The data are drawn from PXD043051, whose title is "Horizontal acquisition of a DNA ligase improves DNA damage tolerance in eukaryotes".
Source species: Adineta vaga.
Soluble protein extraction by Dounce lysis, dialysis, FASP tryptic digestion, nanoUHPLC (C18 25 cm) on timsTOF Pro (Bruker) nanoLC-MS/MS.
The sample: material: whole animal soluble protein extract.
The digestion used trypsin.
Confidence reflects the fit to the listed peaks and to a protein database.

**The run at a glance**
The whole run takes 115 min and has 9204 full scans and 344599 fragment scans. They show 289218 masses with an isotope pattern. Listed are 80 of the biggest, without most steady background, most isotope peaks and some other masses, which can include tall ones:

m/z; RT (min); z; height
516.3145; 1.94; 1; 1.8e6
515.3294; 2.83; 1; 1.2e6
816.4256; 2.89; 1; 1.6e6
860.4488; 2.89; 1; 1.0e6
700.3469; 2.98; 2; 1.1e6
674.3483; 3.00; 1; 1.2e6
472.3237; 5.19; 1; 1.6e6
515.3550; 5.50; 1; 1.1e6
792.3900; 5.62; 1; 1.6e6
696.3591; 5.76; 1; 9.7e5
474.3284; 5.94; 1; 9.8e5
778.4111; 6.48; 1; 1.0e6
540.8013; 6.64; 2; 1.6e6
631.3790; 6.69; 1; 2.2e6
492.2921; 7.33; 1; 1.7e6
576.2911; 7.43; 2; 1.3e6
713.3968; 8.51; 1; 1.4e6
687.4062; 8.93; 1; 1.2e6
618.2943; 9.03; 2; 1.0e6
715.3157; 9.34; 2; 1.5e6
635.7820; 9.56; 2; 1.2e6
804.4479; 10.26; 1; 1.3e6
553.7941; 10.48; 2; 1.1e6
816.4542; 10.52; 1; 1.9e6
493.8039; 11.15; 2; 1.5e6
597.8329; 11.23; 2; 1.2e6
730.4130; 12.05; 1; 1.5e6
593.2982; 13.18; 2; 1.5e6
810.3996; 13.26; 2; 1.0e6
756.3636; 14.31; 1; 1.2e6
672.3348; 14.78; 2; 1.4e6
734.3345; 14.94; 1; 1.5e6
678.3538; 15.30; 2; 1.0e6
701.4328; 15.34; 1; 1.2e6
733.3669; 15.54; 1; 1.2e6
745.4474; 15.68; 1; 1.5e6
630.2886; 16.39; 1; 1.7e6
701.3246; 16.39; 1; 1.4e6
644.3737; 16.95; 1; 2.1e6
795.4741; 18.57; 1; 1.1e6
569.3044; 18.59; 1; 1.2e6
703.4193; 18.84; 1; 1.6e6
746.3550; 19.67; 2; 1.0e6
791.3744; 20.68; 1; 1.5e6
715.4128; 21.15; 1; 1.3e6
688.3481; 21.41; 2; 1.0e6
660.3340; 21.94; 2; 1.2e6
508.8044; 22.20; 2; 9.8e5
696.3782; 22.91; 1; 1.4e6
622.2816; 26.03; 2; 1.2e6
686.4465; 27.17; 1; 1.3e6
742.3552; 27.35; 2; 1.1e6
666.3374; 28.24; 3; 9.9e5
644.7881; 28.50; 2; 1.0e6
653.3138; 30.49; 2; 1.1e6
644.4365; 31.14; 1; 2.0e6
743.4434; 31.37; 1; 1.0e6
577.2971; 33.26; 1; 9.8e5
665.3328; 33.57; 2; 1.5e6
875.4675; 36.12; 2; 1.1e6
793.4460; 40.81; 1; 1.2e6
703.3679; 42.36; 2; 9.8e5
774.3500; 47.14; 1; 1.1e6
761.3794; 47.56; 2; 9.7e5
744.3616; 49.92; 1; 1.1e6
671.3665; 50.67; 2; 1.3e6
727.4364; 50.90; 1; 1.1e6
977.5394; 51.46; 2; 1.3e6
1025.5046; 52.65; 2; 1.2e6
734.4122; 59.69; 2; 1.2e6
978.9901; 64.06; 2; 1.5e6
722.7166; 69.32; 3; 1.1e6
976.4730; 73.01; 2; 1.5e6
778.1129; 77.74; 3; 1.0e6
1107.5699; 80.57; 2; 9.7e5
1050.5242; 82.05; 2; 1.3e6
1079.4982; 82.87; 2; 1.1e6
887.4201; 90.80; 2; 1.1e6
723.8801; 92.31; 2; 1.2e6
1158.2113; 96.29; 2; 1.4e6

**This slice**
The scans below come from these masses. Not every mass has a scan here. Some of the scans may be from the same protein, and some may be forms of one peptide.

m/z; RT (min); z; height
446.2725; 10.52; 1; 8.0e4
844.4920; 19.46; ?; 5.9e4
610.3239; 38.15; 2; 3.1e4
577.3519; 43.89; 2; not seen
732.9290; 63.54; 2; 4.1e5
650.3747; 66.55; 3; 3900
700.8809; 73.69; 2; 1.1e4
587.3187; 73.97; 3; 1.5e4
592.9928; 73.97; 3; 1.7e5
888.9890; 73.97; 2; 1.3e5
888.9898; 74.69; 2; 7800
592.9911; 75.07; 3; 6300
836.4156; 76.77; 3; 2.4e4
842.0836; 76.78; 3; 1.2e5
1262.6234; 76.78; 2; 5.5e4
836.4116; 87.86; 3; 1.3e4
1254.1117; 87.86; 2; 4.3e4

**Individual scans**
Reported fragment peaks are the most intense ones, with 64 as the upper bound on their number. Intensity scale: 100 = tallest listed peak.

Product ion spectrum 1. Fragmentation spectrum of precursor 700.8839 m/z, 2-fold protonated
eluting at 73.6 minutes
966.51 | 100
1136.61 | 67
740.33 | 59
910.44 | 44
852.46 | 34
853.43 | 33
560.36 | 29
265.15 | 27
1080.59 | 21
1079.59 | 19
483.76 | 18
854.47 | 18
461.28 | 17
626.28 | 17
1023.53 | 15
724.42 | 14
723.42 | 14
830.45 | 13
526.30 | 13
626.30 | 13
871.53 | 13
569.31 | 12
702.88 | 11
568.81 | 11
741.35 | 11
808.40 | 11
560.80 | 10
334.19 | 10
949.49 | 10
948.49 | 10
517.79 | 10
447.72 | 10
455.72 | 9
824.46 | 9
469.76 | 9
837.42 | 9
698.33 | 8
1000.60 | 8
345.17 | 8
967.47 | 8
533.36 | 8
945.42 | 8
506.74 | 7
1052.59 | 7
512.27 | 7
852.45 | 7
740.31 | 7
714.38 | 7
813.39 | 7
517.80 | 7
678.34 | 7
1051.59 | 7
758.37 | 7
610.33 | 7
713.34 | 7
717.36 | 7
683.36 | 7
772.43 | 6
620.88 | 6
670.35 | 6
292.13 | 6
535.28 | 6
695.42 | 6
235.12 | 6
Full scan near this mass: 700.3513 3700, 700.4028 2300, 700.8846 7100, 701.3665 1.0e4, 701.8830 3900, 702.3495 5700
Possible sequences:
- LLPHVYENIGFV (confidence 99%)
Ion assignments:
265.15 → y2
334.19 → internal-PHV
461.28 → b4
483.76 → b8^2
560.36 → b5
568.81 → b10^2
569.31 → b10^2 13C
678.34 → y6
695.42 → a6
723.42 → b6
740.33 → internal-PHVYEN
824.46 → a7
852.46 → b7
948.49 → b8-H2O
949.49 → b8-NH3
966.51 → b8
1079.59 → b9
1080.59 → b9 13C
1136.61 → b10

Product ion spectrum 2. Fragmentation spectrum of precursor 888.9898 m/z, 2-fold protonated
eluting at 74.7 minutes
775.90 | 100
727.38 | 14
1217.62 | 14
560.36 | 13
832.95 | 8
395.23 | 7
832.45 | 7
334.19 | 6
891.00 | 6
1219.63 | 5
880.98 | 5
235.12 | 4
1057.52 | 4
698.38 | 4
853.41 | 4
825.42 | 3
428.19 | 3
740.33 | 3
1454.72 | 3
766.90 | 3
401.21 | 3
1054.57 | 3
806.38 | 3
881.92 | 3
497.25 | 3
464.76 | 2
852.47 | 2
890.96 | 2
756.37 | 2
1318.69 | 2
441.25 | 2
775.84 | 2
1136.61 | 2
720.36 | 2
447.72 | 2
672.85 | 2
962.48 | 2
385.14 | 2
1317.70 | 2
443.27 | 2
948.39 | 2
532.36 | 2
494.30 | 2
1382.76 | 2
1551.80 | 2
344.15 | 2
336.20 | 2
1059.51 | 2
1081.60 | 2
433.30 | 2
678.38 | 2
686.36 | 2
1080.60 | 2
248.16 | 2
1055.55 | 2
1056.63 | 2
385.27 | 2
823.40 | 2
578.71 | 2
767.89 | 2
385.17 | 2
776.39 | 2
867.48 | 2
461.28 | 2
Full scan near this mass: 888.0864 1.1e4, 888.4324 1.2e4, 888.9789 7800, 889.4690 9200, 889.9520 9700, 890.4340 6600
Relative to scan 1, this peptide measures about 376.21 Da heavier. Shared peaks include that scan's b4, b5, b7 and b10. Shifted by that mass: scan 1's y6 to 1054.57 (y9 here).
Possible sequences:
- LLPHVYENIGFVFTK (confidence 99%)
Ion assignments:
235.12 → internal-PH
248.16 → y2
334.19 → internal-PHV
395.23 → y3
443.27 → b4-H2O
461.28 → b4
494.30 → y4
497.25 → internal-PHVY
532.36 → a5
560.36 → b5
698.38 → y6
727.38 → y12^2
740.33 → internal-PHVYEN
766.90 → y13-H2O^2
775.90 → y13^2
832.45 → y14^2
832.95 → y14^2 13C
852.47 → b7
1054.57 → y9
1136.61 → b10
1217.62 → y10
1382.76 → b12

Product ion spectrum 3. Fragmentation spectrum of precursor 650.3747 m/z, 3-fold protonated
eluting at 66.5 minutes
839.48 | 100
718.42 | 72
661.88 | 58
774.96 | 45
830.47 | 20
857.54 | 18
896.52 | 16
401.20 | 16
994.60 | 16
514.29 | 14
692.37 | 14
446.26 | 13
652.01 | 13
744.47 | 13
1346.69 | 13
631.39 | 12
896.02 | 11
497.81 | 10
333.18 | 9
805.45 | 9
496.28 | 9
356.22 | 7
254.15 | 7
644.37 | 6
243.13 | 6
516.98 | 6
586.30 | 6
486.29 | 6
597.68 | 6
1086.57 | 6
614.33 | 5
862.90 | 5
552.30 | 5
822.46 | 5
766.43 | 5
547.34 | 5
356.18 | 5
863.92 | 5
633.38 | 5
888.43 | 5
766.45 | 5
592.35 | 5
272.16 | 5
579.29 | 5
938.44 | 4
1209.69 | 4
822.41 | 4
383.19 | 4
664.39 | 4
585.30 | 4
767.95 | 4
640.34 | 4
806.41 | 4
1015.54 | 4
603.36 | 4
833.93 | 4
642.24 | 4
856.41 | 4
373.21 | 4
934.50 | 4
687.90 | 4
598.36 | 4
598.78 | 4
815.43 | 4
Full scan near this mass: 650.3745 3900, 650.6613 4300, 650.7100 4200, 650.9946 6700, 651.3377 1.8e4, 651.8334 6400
Possible sequences:
- GTIEIINDVHLIK[+57.0215]IGEK (confidence 90%)
Ion assignments:
243.13 → internal-IE
254.15 → b3-H2O
272.16 → b3
333.18 → y3
373.21 → a4
383.19 → b4-H2O
401.20 → b4
446.26 → y4
486.29 → a5
496.28 → b5-H2O
497.81 → y8^2
514.29 → b5
547.34 → y9^2
597.68 → y15^3
631.39 → y5
644.37 → prec-H2O^3
661.88 → y11^2
718.42 → y12^2
744.47 → y6
766.45 → y13-NH3^2
774.96 → y13^2
830.47 → y14-H2O^2
839.48 → y14^2
857.54 → y7
896.02 → y15^2
896.52 → y15^2 13C
994.60 → y8

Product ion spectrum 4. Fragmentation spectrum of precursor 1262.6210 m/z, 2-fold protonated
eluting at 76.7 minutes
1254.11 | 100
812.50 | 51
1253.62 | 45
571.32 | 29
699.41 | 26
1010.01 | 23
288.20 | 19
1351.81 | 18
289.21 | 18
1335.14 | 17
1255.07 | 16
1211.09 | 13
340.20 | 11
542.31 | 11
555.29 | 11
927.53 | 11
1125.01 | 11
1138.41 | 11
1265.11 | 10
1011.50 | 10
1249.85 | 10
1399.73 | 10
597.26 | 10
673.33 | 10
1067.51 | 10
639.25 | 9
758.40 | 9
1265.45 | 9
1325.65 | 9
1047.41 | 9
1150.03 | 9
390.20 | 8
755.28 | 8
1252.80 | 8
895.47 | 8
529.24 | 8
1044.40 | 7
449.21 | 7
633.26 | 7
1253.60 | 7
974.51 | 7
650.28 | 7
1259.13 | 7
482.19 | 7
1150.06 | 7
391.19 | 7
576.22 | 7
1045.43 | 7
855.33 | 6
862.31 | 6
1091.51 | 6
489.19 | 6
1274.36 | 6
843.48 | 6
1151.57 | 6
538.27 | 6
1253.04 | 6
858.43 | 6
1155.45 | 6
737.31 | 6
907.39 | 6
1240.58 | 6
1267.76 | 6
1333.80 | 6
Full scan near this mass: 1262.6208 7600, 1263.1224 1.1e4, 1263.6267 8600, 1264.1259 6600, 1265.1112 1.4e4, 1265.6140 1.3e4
Possible sequences:
- QVYDSGSC[+57.0215]FEPTILDIKPADLR (confidence 99%)
Ion assignments:
288.20 → y2
391.19 → b3
571.32 → y5
576.22 → b5-NH3
633.26 → b6-NH3
650.28 → b6
699.41 → y6
737.31 → b7
812.50 → y7
927.53 → y8
1010.01 → y18^2
1044.40 → b9
1067.51 → y19^2
1155.45 → b10-H2O
1253.62 → prec-H2O^2
1254.11 → prec-NH3^2
1333.80 → y12-H2O
1351.81 → y12

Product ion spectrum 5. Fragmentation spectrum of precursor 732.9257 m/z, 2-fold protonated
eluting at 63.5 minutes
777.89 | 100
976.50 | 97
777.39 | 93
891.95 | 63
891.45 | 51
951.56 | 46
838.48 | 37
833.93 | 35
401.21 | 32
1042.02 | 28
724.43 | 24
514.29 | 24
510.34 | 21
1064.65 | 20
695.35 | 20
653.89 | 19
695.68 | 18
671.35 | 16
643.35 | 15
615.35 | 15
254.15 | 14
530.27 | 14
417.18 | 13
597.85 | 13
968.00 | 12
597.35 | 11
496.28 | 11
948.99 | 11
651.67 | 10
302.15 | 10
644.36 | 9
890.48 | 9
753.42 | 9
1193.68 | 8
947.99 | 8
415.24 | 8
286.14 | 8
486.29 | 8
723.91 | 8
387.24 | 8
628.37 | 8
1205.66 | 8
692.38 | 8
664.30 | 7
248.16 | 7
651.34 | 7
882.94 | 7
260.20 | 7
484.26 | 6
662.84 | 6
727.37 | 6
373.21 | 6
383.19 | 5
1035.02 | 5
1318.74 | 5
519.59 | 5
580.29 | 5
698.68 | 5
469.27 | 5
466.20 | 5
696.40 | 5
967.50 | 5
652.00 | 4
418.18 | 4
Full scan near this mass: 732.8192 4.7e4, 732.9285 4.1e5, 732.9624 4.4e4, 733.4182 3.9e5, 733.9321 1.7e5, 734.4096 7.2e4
Against scan 3, the neutral mass is about 484.27 Da lighter. The peaks in common include that scan's b4 and b5. Moved by the same mass, divided by the ion's charge: that scan's y6 to 260.20 (y2 here), y8 to 510.34 (y4 here), y14^2 to 597.35 (y10^2 here), y15^2 to 653.89 (y11^2 here).
Possible sequences:
- GTIEIINDVHLIK (confidence 99%)
Ion assignments:
254.15 → b3-H2O
260.20 → y2
373.21 → a4
383.19 → b4-H2O
401.21 → b4
466.20 → internal-NDVH
486.29 → a5
496.28 → b5-H2O
510.34 → y4
514.29 → b5
597.35 → y10^2
597.85 → y10^2 13C
653.89 → y11^2
723.91 → prec-H2O^2
724.43 → y6
838.48 → y7
951.56 → y8
1064.65 → y9
1193.68 → y10
1205.66 → b11
1318.74 → b12
Further peaks fit a co-eluting peptide: LMGLDLPDGGHLSHGYATLTK/3 at m/z 732.71, with y2 248.16, b3 302.15, b4 415.24, b5 530.27, b6 643.35, y6 696.40, y7 753.42, y8 890.48

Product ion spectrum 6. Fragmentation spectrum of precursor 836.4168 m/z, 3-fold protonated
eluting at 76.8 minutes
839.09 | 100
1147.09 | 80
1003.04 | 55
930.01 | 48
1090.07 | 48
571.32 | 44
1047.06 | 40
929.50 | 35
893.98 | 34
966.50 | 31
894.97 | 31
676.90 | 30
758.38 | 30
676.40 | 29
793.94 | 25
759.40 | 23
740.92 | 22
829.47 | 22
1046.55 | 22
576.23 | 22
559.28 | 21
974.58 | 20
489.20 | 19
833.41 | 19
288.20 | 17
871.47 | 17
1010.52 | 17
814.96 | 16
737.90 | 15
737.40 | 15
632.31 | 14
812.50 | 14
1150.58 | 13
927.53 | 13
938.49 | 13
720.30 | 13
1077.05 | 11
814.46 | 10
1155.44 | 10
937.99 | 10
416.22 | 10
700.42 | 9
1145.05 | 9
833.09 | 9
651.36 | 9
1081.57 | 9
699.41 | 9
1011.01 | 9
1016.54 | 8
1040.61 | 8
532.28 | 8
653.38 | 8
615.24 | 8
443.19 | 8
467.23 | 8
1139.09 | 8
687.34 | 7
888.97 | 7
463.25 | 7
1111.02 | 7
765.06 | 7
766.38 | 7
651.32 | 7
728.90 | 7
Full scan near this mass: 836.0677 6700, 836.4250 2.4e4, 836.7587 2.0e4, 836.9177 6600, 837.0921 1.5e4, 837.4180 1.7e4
Compared with scan 4, the neutral mass is about 17.00 Da lighter. The peaks in common include that scan's y2, y5, y6, y7 and y8.
Possible sequences:
- [-17.0265]-QVYDSGSC[+57.0215]FEPTILDIKPADLR (confidence 99%)
Ion assignments:
288.20 → y2
489.20 → b4
571.32 → y5
576.23 → b5
615.24 → b6-H2O
653.38 → internal-PTILDI
676.40 → y12^2
676.90 → y12^2 13C
699.41 → y6
740.92 → y13^2
766.38 → y20^3
812.50 → y7
814.46 → y14^2
814.96 → y14^2 13C
927.53 → y8
937.99 → y16^2
938.49 → y16^2 13C
966.50 → y17^2
1040.61 → y9

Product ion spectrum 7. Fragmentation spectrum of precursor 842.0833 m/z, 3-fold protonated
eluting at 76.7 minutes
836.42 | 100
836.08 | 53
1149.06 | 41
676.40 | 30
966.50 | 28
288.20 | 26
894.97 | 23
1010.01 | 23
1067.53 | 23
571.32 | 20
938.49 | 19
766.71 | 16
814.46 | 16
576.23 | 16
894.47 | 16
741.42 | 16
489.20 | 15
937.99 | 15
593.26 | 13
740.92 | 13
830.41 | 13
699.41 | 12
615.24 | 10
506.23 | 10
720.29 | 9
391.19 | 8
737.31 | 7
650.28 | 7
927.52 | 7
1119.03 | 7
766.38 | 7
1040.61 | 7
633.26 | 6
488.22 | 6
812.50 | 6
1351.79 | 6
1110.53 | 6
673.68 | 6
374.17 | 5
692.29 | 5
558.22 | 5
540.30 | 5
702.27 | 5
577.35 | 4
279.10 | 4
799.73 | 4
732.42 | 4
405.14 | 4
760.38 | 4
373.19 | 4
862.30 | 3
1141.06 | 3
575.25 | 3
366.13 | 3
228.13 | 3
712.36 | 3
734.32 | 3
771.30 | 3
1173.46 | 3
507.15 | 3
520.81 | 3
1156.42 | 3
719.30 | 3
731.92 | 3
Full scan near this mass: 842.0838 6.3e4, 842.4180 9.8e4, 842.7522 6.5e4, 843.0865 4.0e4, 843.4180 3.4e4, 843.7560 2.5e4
The same neutral mass as scan 4, in a different charge state and at about the same time. The peaks in common include that scan's y2, y5, y6, y7, y8, y12, y18^2 and y19^2.
Possible sequences:
- QVYDSGSC[+57.0215]FEPTILDIKPADLR (confidence 99%)
Ion assignments:
228.13 → b2
288.20 → y2
366.13 → internal-YDS
373.19 → b3-H2O
374.17 → b3-NH3
391.19 → b3
488.22 → b4-H2O
489.20 → b4-NH3
506.23 → b4
520.81 → y9^2
540.30 → internal-PTILD
571.32 → y5
575.25 → b5-H2O
576.23 → b5-NH3
577.35 → y10^2
593.26 → b5
633.26 → b6-NH3
650.28 → b6
676.40 → y12^2
699.41 → y6
719.30 → b7-H2O
720.29 → b7-NH3
731.92 → y13-H2O^2
732.42 → y13-NH3^2
737.31 → b7
740.92 → y13^2
741.42 → y13^2 13C
766.38 → y20^3
766.71 → y20^3 13C
812.50 → y7
814.46 → y14^2
836.08 → prec-H2O^3
836.42 → prec-NH3^3
894.47 → y15^2
894.97 → y15^2 13C
927.52 → y8
937.99 → y16^2
938.49 → y16^2 13C
966.50 → y17^2
1010.01 → y18^2
1040.61 → y9
1067.53 → y19^2
1110.53 → b20-NH3^2
1119.03 → b20^2
1149.06 → y20^2
1156.42 → b10-NH3
1173.46 → b10
1351.79 → y12

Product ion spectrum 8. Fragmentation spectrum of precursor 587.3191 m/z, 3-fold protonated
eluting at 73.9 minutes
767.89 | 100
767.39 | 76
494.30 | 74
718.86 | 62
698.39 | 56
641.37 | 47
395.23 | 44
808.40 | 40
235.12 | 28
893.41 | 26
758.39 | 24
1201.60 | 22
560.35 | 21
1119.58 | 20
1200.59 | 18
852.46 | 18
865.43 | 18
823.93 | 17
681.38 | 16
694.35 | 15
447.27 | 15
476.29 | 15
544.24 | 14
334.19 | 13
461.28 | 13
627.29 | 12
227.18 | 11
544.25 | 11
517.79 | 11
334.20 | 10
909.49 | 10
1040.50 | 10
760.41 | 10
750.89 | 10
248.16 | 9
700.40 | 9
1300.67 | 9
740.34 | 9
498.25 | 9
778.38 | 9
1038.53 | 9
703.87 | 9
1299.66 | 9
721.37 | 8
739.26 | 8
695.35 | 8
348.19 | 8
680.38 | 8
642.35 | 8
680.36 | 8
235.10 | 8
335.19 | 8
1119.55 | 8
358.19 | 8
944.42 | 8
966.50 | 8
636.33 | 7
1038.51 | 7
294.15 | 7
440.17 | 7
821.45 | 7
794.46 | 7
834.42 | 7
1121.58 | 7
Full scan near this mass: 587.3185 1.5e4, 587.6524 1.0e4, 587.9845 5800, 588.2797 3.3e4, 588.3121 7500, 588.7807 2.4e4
Possible sequences: unidentified

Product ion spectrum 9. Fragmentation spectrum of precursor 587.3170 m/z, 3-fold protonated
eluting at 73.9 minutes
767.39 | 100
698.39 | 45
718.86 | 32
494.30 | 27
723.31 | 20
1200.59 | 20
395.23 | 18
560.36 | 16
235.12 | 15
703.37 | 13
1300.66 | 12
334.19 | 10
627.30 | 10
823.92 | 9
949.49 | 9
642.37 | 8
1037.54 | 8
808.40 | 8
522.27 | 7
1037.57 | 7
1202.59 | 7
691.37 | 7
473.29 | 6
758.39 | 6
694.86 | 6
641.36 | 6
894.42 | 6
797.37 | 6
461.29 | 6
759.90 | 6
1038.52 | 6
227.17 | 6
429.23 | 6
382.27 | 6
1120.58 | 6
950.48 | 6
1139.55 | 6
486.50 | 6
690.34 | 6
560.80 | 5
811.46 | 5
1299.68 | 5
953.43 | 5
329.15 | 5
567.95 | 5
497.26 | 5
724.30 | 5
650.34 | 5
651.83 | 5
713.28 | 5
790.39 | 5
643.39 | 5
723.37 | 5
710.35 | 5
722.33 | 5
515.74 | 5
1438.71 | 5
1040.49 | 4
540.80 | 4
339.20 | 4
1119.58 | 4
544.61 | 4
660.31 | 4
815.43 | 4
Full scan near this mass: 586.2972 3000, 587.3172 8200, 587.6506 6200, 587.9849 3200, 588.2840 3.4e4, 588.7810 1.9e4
Against scan 2, the neutral mass is about 17.04 Da lighter. Shared peaks include that scan's b4, b5, y3, y4 and y6. Shifted by that mass, divided by the ion's charge: that scan's b10 to 1119.58, y9 to 1037.54, y10 to 1200.59, y12^2 to 718.86, y13^2 to 767.39.
Possible sequences:
- LLPHVYEN[-17.0265]IGFVFTK (confidence 70%)
Ion assignments:
235.12 → internal-PH
334.19 → internal-PHV
395.23 → y3
461.29 → b4
494.30 → y4
560.36 → b5
641.36 → y5
650.34 → y11^2
698.39 → y6
710.35 → y12-NH3^2
718.86 → y12^2
723.31 → internal-PHVYEN[-17.0265]
758.39 → y13-H2O^2
767.39 → y13^2
811.46 → y7
815.43 → y14-NH3^2
823.92 → y14^2
949.49 → b8
1037.54 → y9
1119.58 → b10
1120.58 → b10 13C
1200.59 → y10
1299.68 → y11

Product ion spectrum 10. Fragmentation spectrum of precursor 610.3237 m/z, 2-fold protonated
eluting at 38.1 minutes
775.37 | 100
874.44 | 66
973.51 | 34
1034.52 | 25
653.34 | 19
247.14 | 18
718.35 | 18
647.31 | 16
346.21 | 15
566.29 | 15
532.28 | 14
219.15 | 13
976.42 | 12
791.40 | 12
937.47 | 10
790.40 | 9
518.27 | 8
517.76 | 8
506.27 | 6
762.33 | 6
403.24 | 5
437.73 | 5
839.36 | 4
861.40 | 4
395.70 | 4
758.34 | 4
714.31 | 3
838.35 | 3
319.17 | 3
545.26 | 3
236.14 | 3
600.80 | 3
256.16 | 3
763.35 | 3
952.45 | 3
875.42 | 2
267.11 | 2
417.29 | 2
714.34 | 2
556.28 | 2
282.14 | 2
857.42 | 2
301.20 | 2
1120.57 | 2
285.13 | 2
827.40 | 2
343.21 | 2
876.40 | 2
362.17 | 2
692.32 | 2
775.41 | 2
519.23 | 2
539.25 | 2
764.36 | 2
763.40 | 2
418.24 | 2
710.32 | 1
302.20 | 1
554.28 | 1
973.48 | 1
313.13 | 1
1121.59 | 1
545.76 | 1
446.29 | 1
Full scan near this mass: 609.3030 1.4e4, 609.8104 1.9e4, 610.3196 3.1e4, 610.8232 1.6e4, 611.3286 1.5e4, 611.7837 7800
Possible sequences:
- VFVVGADNVGSR (confidence 99%)
Ion assignments:
219.15 → a2
247.14 → b2
256.16 → internal-VVG
319.17 → y3
346.21 → b3
403.24 → internal-FVVG
418.24 → y4
437.73 → y9^2
532.28 → y5
647.31 → y6
718.35 → y7
758.34 → y8-NH3
775.37 → y8
857.42 → y9-NH3
874.44 → y9
973.51 → y10
1120.57 → y11

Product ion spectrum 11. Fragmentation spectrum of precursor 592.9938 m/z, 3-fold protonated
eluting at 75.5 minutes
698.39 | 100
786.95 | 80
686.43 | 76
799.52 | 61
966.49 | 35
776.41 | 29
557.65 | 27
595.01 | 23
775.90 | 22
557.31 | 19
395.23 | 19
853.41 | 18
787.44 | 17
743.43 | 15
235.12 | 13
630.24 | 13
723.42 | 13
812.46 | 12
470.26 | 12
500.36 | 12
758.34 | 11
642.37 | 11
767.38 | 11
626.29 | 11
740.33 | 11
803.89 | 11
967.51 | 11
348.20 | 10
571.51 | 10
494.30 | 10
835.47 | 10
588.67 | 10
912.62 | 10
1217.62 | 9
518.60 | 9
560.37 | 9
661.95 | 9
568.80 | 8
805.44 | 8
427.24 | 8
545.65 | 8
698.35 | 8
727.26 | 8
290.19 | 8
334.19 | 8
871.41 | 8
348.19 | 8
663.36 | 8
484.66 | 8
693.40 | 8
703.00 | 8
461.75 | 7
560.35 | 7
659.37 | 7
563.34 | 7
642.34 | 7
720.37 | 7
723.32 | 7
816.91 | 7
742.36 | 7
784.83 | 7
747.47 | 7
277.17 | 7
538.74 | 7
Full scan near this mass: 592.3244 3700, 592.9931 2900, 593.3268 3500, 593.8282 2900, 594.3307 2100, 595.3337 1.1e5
Same neutral mass as scan 2, at another charge. The peaks in common include that scan's b5, y3, y4, y6, y10 and y13^2.
Possible sequences:
- LLPHVYENIGFVFTK (confidence 99%)
Ion assignments:
334.19 → internal-PHV
348.19 → internal-VFT
348.20 → internal-LPH
395.23 → y3
494.30 → y4
560.35 → b5
568.80 → b10^2
626.29 → internal-PHVYE
642.34 → b11^2
698.39 → y6
723.42 → b6
740.33 → internal-PHVYEN
767.38 → y13-NH3^2
775.90 → y13^2
776.41 → y13^2 13C
966.49 → b8
1217.62 → y10

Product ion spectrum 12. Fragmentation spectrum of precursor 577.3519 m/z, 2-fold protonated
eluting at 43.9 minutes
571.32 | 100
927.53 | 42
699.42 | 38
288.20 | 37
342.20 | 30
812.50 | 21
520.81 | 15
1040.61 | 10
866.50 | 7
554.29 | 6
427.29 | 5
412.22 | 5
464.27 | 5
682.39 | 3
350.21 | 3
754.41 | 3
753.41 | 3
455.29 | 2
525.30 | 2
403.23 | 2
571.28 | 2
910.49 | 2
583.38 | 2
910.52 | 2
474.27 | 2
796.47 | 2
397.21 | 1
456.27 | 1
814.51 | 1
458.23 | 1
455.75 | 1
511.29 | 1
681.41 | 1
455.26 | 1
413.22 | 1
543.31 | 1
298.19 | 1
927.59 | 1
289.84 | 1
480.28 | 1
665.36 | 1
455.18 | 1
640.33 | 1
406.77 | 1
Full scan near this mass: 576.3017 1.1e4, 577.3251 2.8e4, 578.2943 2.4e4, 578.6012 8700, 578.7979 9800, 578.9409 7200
Against scan 4, this peptide measures about 1370.54 Da lighter. Recurring here: scan 4's y2, y5, y6, y7 and y8.
Possible sequences:
- ILDIKPADLR (confidence 99%)
Ion assignments:
288.20 → y2
342.20 → b3
350.21 → y6^2
397.21 → internal-PADL
403.23 → y3
412.22 → internal-KPAD
427.29 → a4
455.26 → y8-H2O^2
455.29 → b4
455.75 → y8-NH3^2
464.27 → y8^2
474.27 → y4
520.81 → y9^2
554.29 → y5-NH3
571.32 → y5
583.38 → b5
681.41 → y6-H2O
682.39 → y6-NH3
699.42 → y6
812.50 → y7
866.50 → b8
910.49 → y8-NH3
927.53 → y8
1040.61 → y9

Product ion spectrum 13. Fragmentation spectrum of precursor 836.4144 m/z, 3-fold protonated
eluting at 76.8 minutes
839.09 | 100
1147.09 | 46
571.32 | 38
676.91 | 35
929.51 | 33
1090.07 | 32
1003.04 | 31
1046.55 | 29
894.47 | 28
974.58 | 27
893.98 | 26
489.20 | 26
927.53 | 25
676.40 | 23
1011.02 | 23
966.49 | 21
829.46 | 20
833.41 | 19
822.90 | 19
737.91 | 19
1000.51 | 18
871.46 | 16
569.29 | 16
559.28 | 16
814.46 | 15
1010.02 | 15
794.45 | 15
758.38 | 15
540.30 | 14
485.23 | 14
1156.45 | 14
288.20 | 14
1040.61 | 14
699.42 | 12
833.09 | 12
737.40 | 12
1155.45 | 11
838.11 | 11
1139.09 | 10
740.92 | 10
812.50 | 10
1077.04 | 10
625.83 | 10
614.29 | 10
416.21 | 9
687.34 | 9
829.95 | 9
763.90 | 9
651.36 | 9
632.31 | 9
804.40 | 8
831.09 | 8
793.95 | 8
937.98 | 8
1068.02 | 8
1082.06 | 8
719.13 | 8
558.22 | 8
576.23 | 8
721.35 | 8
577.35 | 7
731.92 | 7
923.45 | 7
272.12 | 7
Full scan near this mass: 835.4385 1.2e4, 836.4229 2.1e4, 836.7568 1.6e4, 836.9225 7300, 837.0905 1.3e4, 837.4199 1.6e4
Same precursor as scan 6 and at about the same time. The peaks in common include scan 6's y7, y8, y9, y12^2, y13^2, y14^2, y16^2 and y17^2.
Possible sequences:
- [-17.0265]-QVYDSGSC[+57.0215]FEPTILDIKPADLR (confidence 99%)
Ion assignments:
288.20 → y2
489.20 → b4
540.30 → internal-PTILD
558.22 → b5-H2O
571.32 → y5
576.23 → b5
577.35 → y10^2
676.40 → y12^2
676.91 → y12^2 13C
699.42 → y6
731.92 → y13-H2O^2
740.92 → y13^2
812.50 → y7
814.46 → y14^2
894.47 → y15^2
927.53 → y8
937.98 → y16^2
966.49 → y17^2
1010.02 → y18^2
1040.61 → y9

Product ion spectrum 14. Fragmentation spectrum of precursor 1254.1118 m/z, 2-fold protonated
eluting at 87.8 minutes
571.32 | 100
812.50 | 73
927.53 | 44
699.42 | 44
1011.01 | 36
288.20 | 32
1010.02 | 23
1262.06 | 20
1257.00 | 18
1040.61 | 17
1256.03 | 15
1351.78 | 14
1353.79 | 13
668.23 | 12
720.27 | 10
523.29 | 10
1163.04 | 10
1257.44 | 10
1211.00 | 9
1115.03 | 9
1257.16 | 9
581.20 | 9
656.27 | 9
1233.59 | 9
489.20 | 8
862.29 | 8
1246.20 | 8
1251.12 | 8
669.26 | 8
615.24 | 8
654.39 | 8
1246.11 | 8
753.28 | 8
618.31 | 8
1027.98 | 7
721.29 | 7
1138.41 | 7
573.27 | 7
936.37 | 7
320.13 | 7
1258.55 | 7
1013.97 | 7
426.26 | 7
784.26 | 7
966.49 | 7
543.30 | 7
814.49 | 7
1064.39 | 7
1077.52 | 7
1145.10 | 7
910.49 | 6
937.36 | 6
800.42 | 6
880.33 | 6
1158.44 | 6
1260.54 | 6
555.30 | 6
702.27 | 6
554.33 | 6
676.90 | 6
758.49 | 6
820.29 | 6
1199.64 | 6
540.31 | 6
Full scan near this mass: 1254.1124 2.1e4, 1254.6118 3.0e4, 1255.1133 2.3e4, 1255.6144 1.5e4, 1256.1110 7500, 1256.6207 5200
Same neutral mass as scan 13, at another charge, but 11 min later. Shared peaks include scan 13's y2, y5, y6, y7, y8, y9, y17^2 and y18^2.
Possible sequences:
- [-17.0265]-QVYDSGSC[+57.0215]FEPTILDIKPADLR (confidence 90%)
Ion assignments:
288.20 → y2
489.20 → b4
540.31 → internal-PTILD
571.32 → y5
615.24 → b6-H2O
699.42 → y6
702.27 → b7-H2O
812.50 → y7
862.29 → b8-H2O
880.33 → b8
910.49 → y8-NH3
927.53 → y8
966.49 → y17^2
1010.02 → y18^2
1040.61 → y9
1138.41 → b10-H2O
1351.78 → y12

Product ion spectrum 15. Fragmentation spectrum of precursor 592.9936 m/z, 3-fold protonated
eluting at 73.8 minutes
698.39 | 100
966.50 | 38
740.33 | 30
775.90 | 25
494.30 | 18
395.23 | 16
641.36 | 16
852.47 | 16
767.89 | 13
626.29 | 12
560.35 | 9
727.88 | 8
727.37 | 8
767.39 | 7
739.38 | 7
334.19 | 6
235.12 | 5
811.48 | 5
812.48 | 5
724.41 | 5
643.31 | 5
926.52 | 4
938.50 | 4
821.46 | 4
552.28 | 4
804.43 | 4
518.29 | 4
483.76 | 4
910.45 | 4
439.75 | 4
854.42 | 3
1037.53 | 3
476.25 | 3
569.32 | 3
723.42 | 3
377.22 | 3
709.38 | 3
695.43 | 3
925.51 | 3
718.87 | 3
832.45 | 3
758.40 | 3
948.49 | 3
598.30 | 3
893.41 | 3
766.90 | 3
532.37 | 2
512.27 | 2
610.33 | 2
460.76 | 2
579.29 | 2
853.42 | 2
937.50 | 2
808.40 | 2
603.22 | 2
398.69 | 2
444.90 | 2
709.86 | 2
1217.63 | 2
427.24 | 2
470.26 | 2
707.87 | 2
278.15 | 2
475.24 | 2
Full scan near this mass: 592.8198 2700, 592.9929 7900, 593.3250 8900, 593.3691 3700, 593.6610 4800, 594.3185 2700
The same precursor as scan 11, but 2 min earlier. The peaks in common include scan 11's b5, b6, b8, y3, y4, y6, y10 and y13^2.
Possible sequences:
- LLPHVYENIGFVFTK (confidence 99%)
Ion assignments:
235.12 → internal-PH
334.19 → internal-PHV
377.22 → y3-H2O
395.23 → y3
475.24 → b8-NH3^2
483.76 → b8^2
494.30 → y4
532.37 → a5
560.35 → b5
626.29 → internal-PHVYE
641.36 → y5
695.43 → a6
698.39 → y6
718.87 → y12-NH3^2
723.42 → b6
727.37 → y12^2
727.88 → y12^2 13C
740.33 → internal-PHVYEN
766.90 → y13-H2O^2
767.39 → y13-NH3^2
767.89 → y13-NH3^2 13C
775.90 → y13^2
811.48 → y7
812.48 → y7 13C
832.45 → y14^2
852.47 → b7
925.51 → y8
948.49 → b8-H2O
966.50 → b8
1037.53 → y9-NH3
1217.63 → y10

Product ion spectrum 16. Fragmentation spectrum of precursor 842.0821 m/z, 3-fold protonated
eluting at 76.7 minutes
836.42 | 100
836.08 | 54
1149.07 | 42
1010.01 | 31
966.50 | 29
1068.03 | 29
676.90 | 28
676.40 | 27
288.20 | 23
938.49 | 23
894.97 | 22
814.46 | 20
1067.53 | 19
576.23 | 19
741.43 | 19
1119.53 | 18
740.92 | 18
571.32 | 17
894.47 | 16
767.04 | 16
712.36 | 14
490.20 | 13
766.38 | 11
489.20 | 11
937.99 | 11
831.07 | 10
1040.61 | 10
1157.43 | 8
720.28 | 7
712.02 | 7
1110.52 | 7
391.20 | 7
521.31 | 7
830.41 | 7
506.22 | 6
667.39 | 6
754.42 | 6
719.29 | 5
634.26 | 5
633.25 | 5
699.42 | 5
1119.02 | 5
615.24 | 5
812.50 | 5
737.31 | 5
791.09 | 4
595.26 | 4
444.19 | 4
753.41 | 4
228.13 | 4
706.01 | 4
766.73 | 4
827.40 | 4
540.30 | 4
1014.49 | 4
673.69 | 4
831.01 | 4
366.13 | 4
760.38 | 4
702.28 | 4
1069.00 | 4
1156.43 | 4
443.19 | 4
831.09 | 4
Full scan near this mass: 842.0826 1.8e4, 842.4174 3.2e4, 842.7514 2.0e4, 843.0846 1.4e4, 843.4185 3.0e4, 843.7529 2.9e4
The same neutral mass as scan 4, in a different charge state and at about the same time. The peaks in common include that scan's b3, b7, y2, y5, y6, y7, y18^2 and y19^2.
Possible sequences:
- QVYDSGSC[+57.0215]FEPTILDIKPADLR (confidence 99%)
Ion assignments:
228.13 → b2
288.20 → y2
366.13 → internal-YDS
391.20 → b3
489.20 → b4-NH3
506.22 → b4
540.30 → internal-PTILD
571.32 → y5
576.23 → b5-NH3
633.25 → b6-NH3
667.39 → y12-H2O^2
676.40 → y12^2
676.90 → y12^2 13C
699.42 → y6
712.02 → y19^3
712.36 → y19^3 13C
719.29 → b7-H2O
720.28 → b7-NH3
737.31 → b7
740.92 → y13^2
741.43 → y13^2 13C
766.38 → y20^3
812.50 → y7
814.46 → y14^2
836.08 → prec-H2O^3
836.42 → prec-NH3^3
894.47 → y15^2
894.97 → y15^2 13C
937.99 → y16^2
938.49 → y16^2 13C
966.50 → y17^2
1010.01 → y18^2
1040.61 → y9
1067.53 → y19^2
1068.03 → y19^2 13C
1110.52 → b20-NH3^2
1119.02 → b20^2
1149.07 → y20^2
1156.43 → b10-NH3

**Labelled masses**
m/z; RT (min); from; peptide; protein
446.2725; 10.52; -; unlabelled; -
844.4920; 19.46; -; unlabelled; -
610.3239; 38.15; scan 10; VFVVGADNVGSR; a variant or close relative of 60S acidic ribosomal protein P0 (A0A816GJJ1)
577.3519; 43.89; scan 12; ILDIKPADLR; a variant or close relative of 60S acidic ribosomal protein P0 (A0A816GJJ1)
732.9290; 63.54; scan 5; GTIEIINDVHLIK; a variant or close relative of 60S acidic ribosomal protein P0 (A0A816GJJ1)
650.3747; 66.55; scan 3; GTIEIINDVHLIK[+57.0215]IGEK; a variant or close relative of 60S acidic ribosomal protein P0 (A0A816GJJ1)
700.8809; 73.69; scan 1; LLPHVYENIGFV; a variant or close relative of 60S acidic ribosomal protein P0 (A0A816GJJ1)
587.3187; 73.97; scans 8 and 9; LLPHVYEN[-17.0265]IGFVFTK (uncertain); a variant or close relative of 60S acidic ribosomal protein P0 (A0A816GJJ1), if the peptide is right
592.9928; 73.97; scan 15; LLPHVYENIGFVFTK; a variant or close relative of 60S acidic ribosomal protein P0 (A0A816GJJ1)
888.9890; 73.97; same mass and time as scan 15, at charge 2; LLPHVYENIGFVFTK; a variant or close relative of 60S acidic ribosomal protein P0 (A0A816GJJ1)
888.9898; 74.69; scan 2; LLPHVYENIGFVFTK; a variant or close relative of 60S acidic ribosomal protein P0 (A0A816GJJ1)
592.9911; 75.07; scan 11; LLPHVYENIGFVFTK; a variant or close relative of 60S acidic ribosomal protein P0 (A0A816GJJ1)
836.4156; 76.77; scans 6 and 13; [-17.0265]-QVYDSGSC[+57.0215]FEPTILDIKPADLR; a variant or close relative of 60S acidic ribosomal protein P0 (A0A816GJJ1)
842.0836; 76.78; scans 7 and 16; QVYDSGSC[+57.0215]FEPTILDIKPADLR; a variant or close relative of 60S acidic ribosomal protein P0 (A0A816GJJ1)
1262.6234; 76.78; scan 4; QVYDSGSC[+57.0215]FEPTILDIKPADLR; a variant or close relative of 60S acidic ribosomal protein P0 (A0A816GJJ1)
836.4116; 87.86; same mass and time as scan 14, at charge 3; [-17.0265]-QVYDSGSC[+57.0215]FEPTILDIKPADLR; a variant or close relative of 60S acidic ribosomal protein P0 (A0A816GJJ1)
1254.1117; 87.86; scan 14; [-17.0265]-QVYDSGSC[+57.0215]FEPTILDIKPADLR; a variant or close relative of 60S acidic ribosomal protein P0 (A0A816GJJ1)

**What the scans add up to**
- Scans 1, 2, 3, 4, 5, 6, 7, 10, 11, 12, 13, 14, 15 and 16: 7 peptides of 60S acidic ribosomal protein P0 (XAT740_LOCUS59513, A0A816GJJ1, Adineta ricciae) or of its close relatives. Scan 9 may belong here too.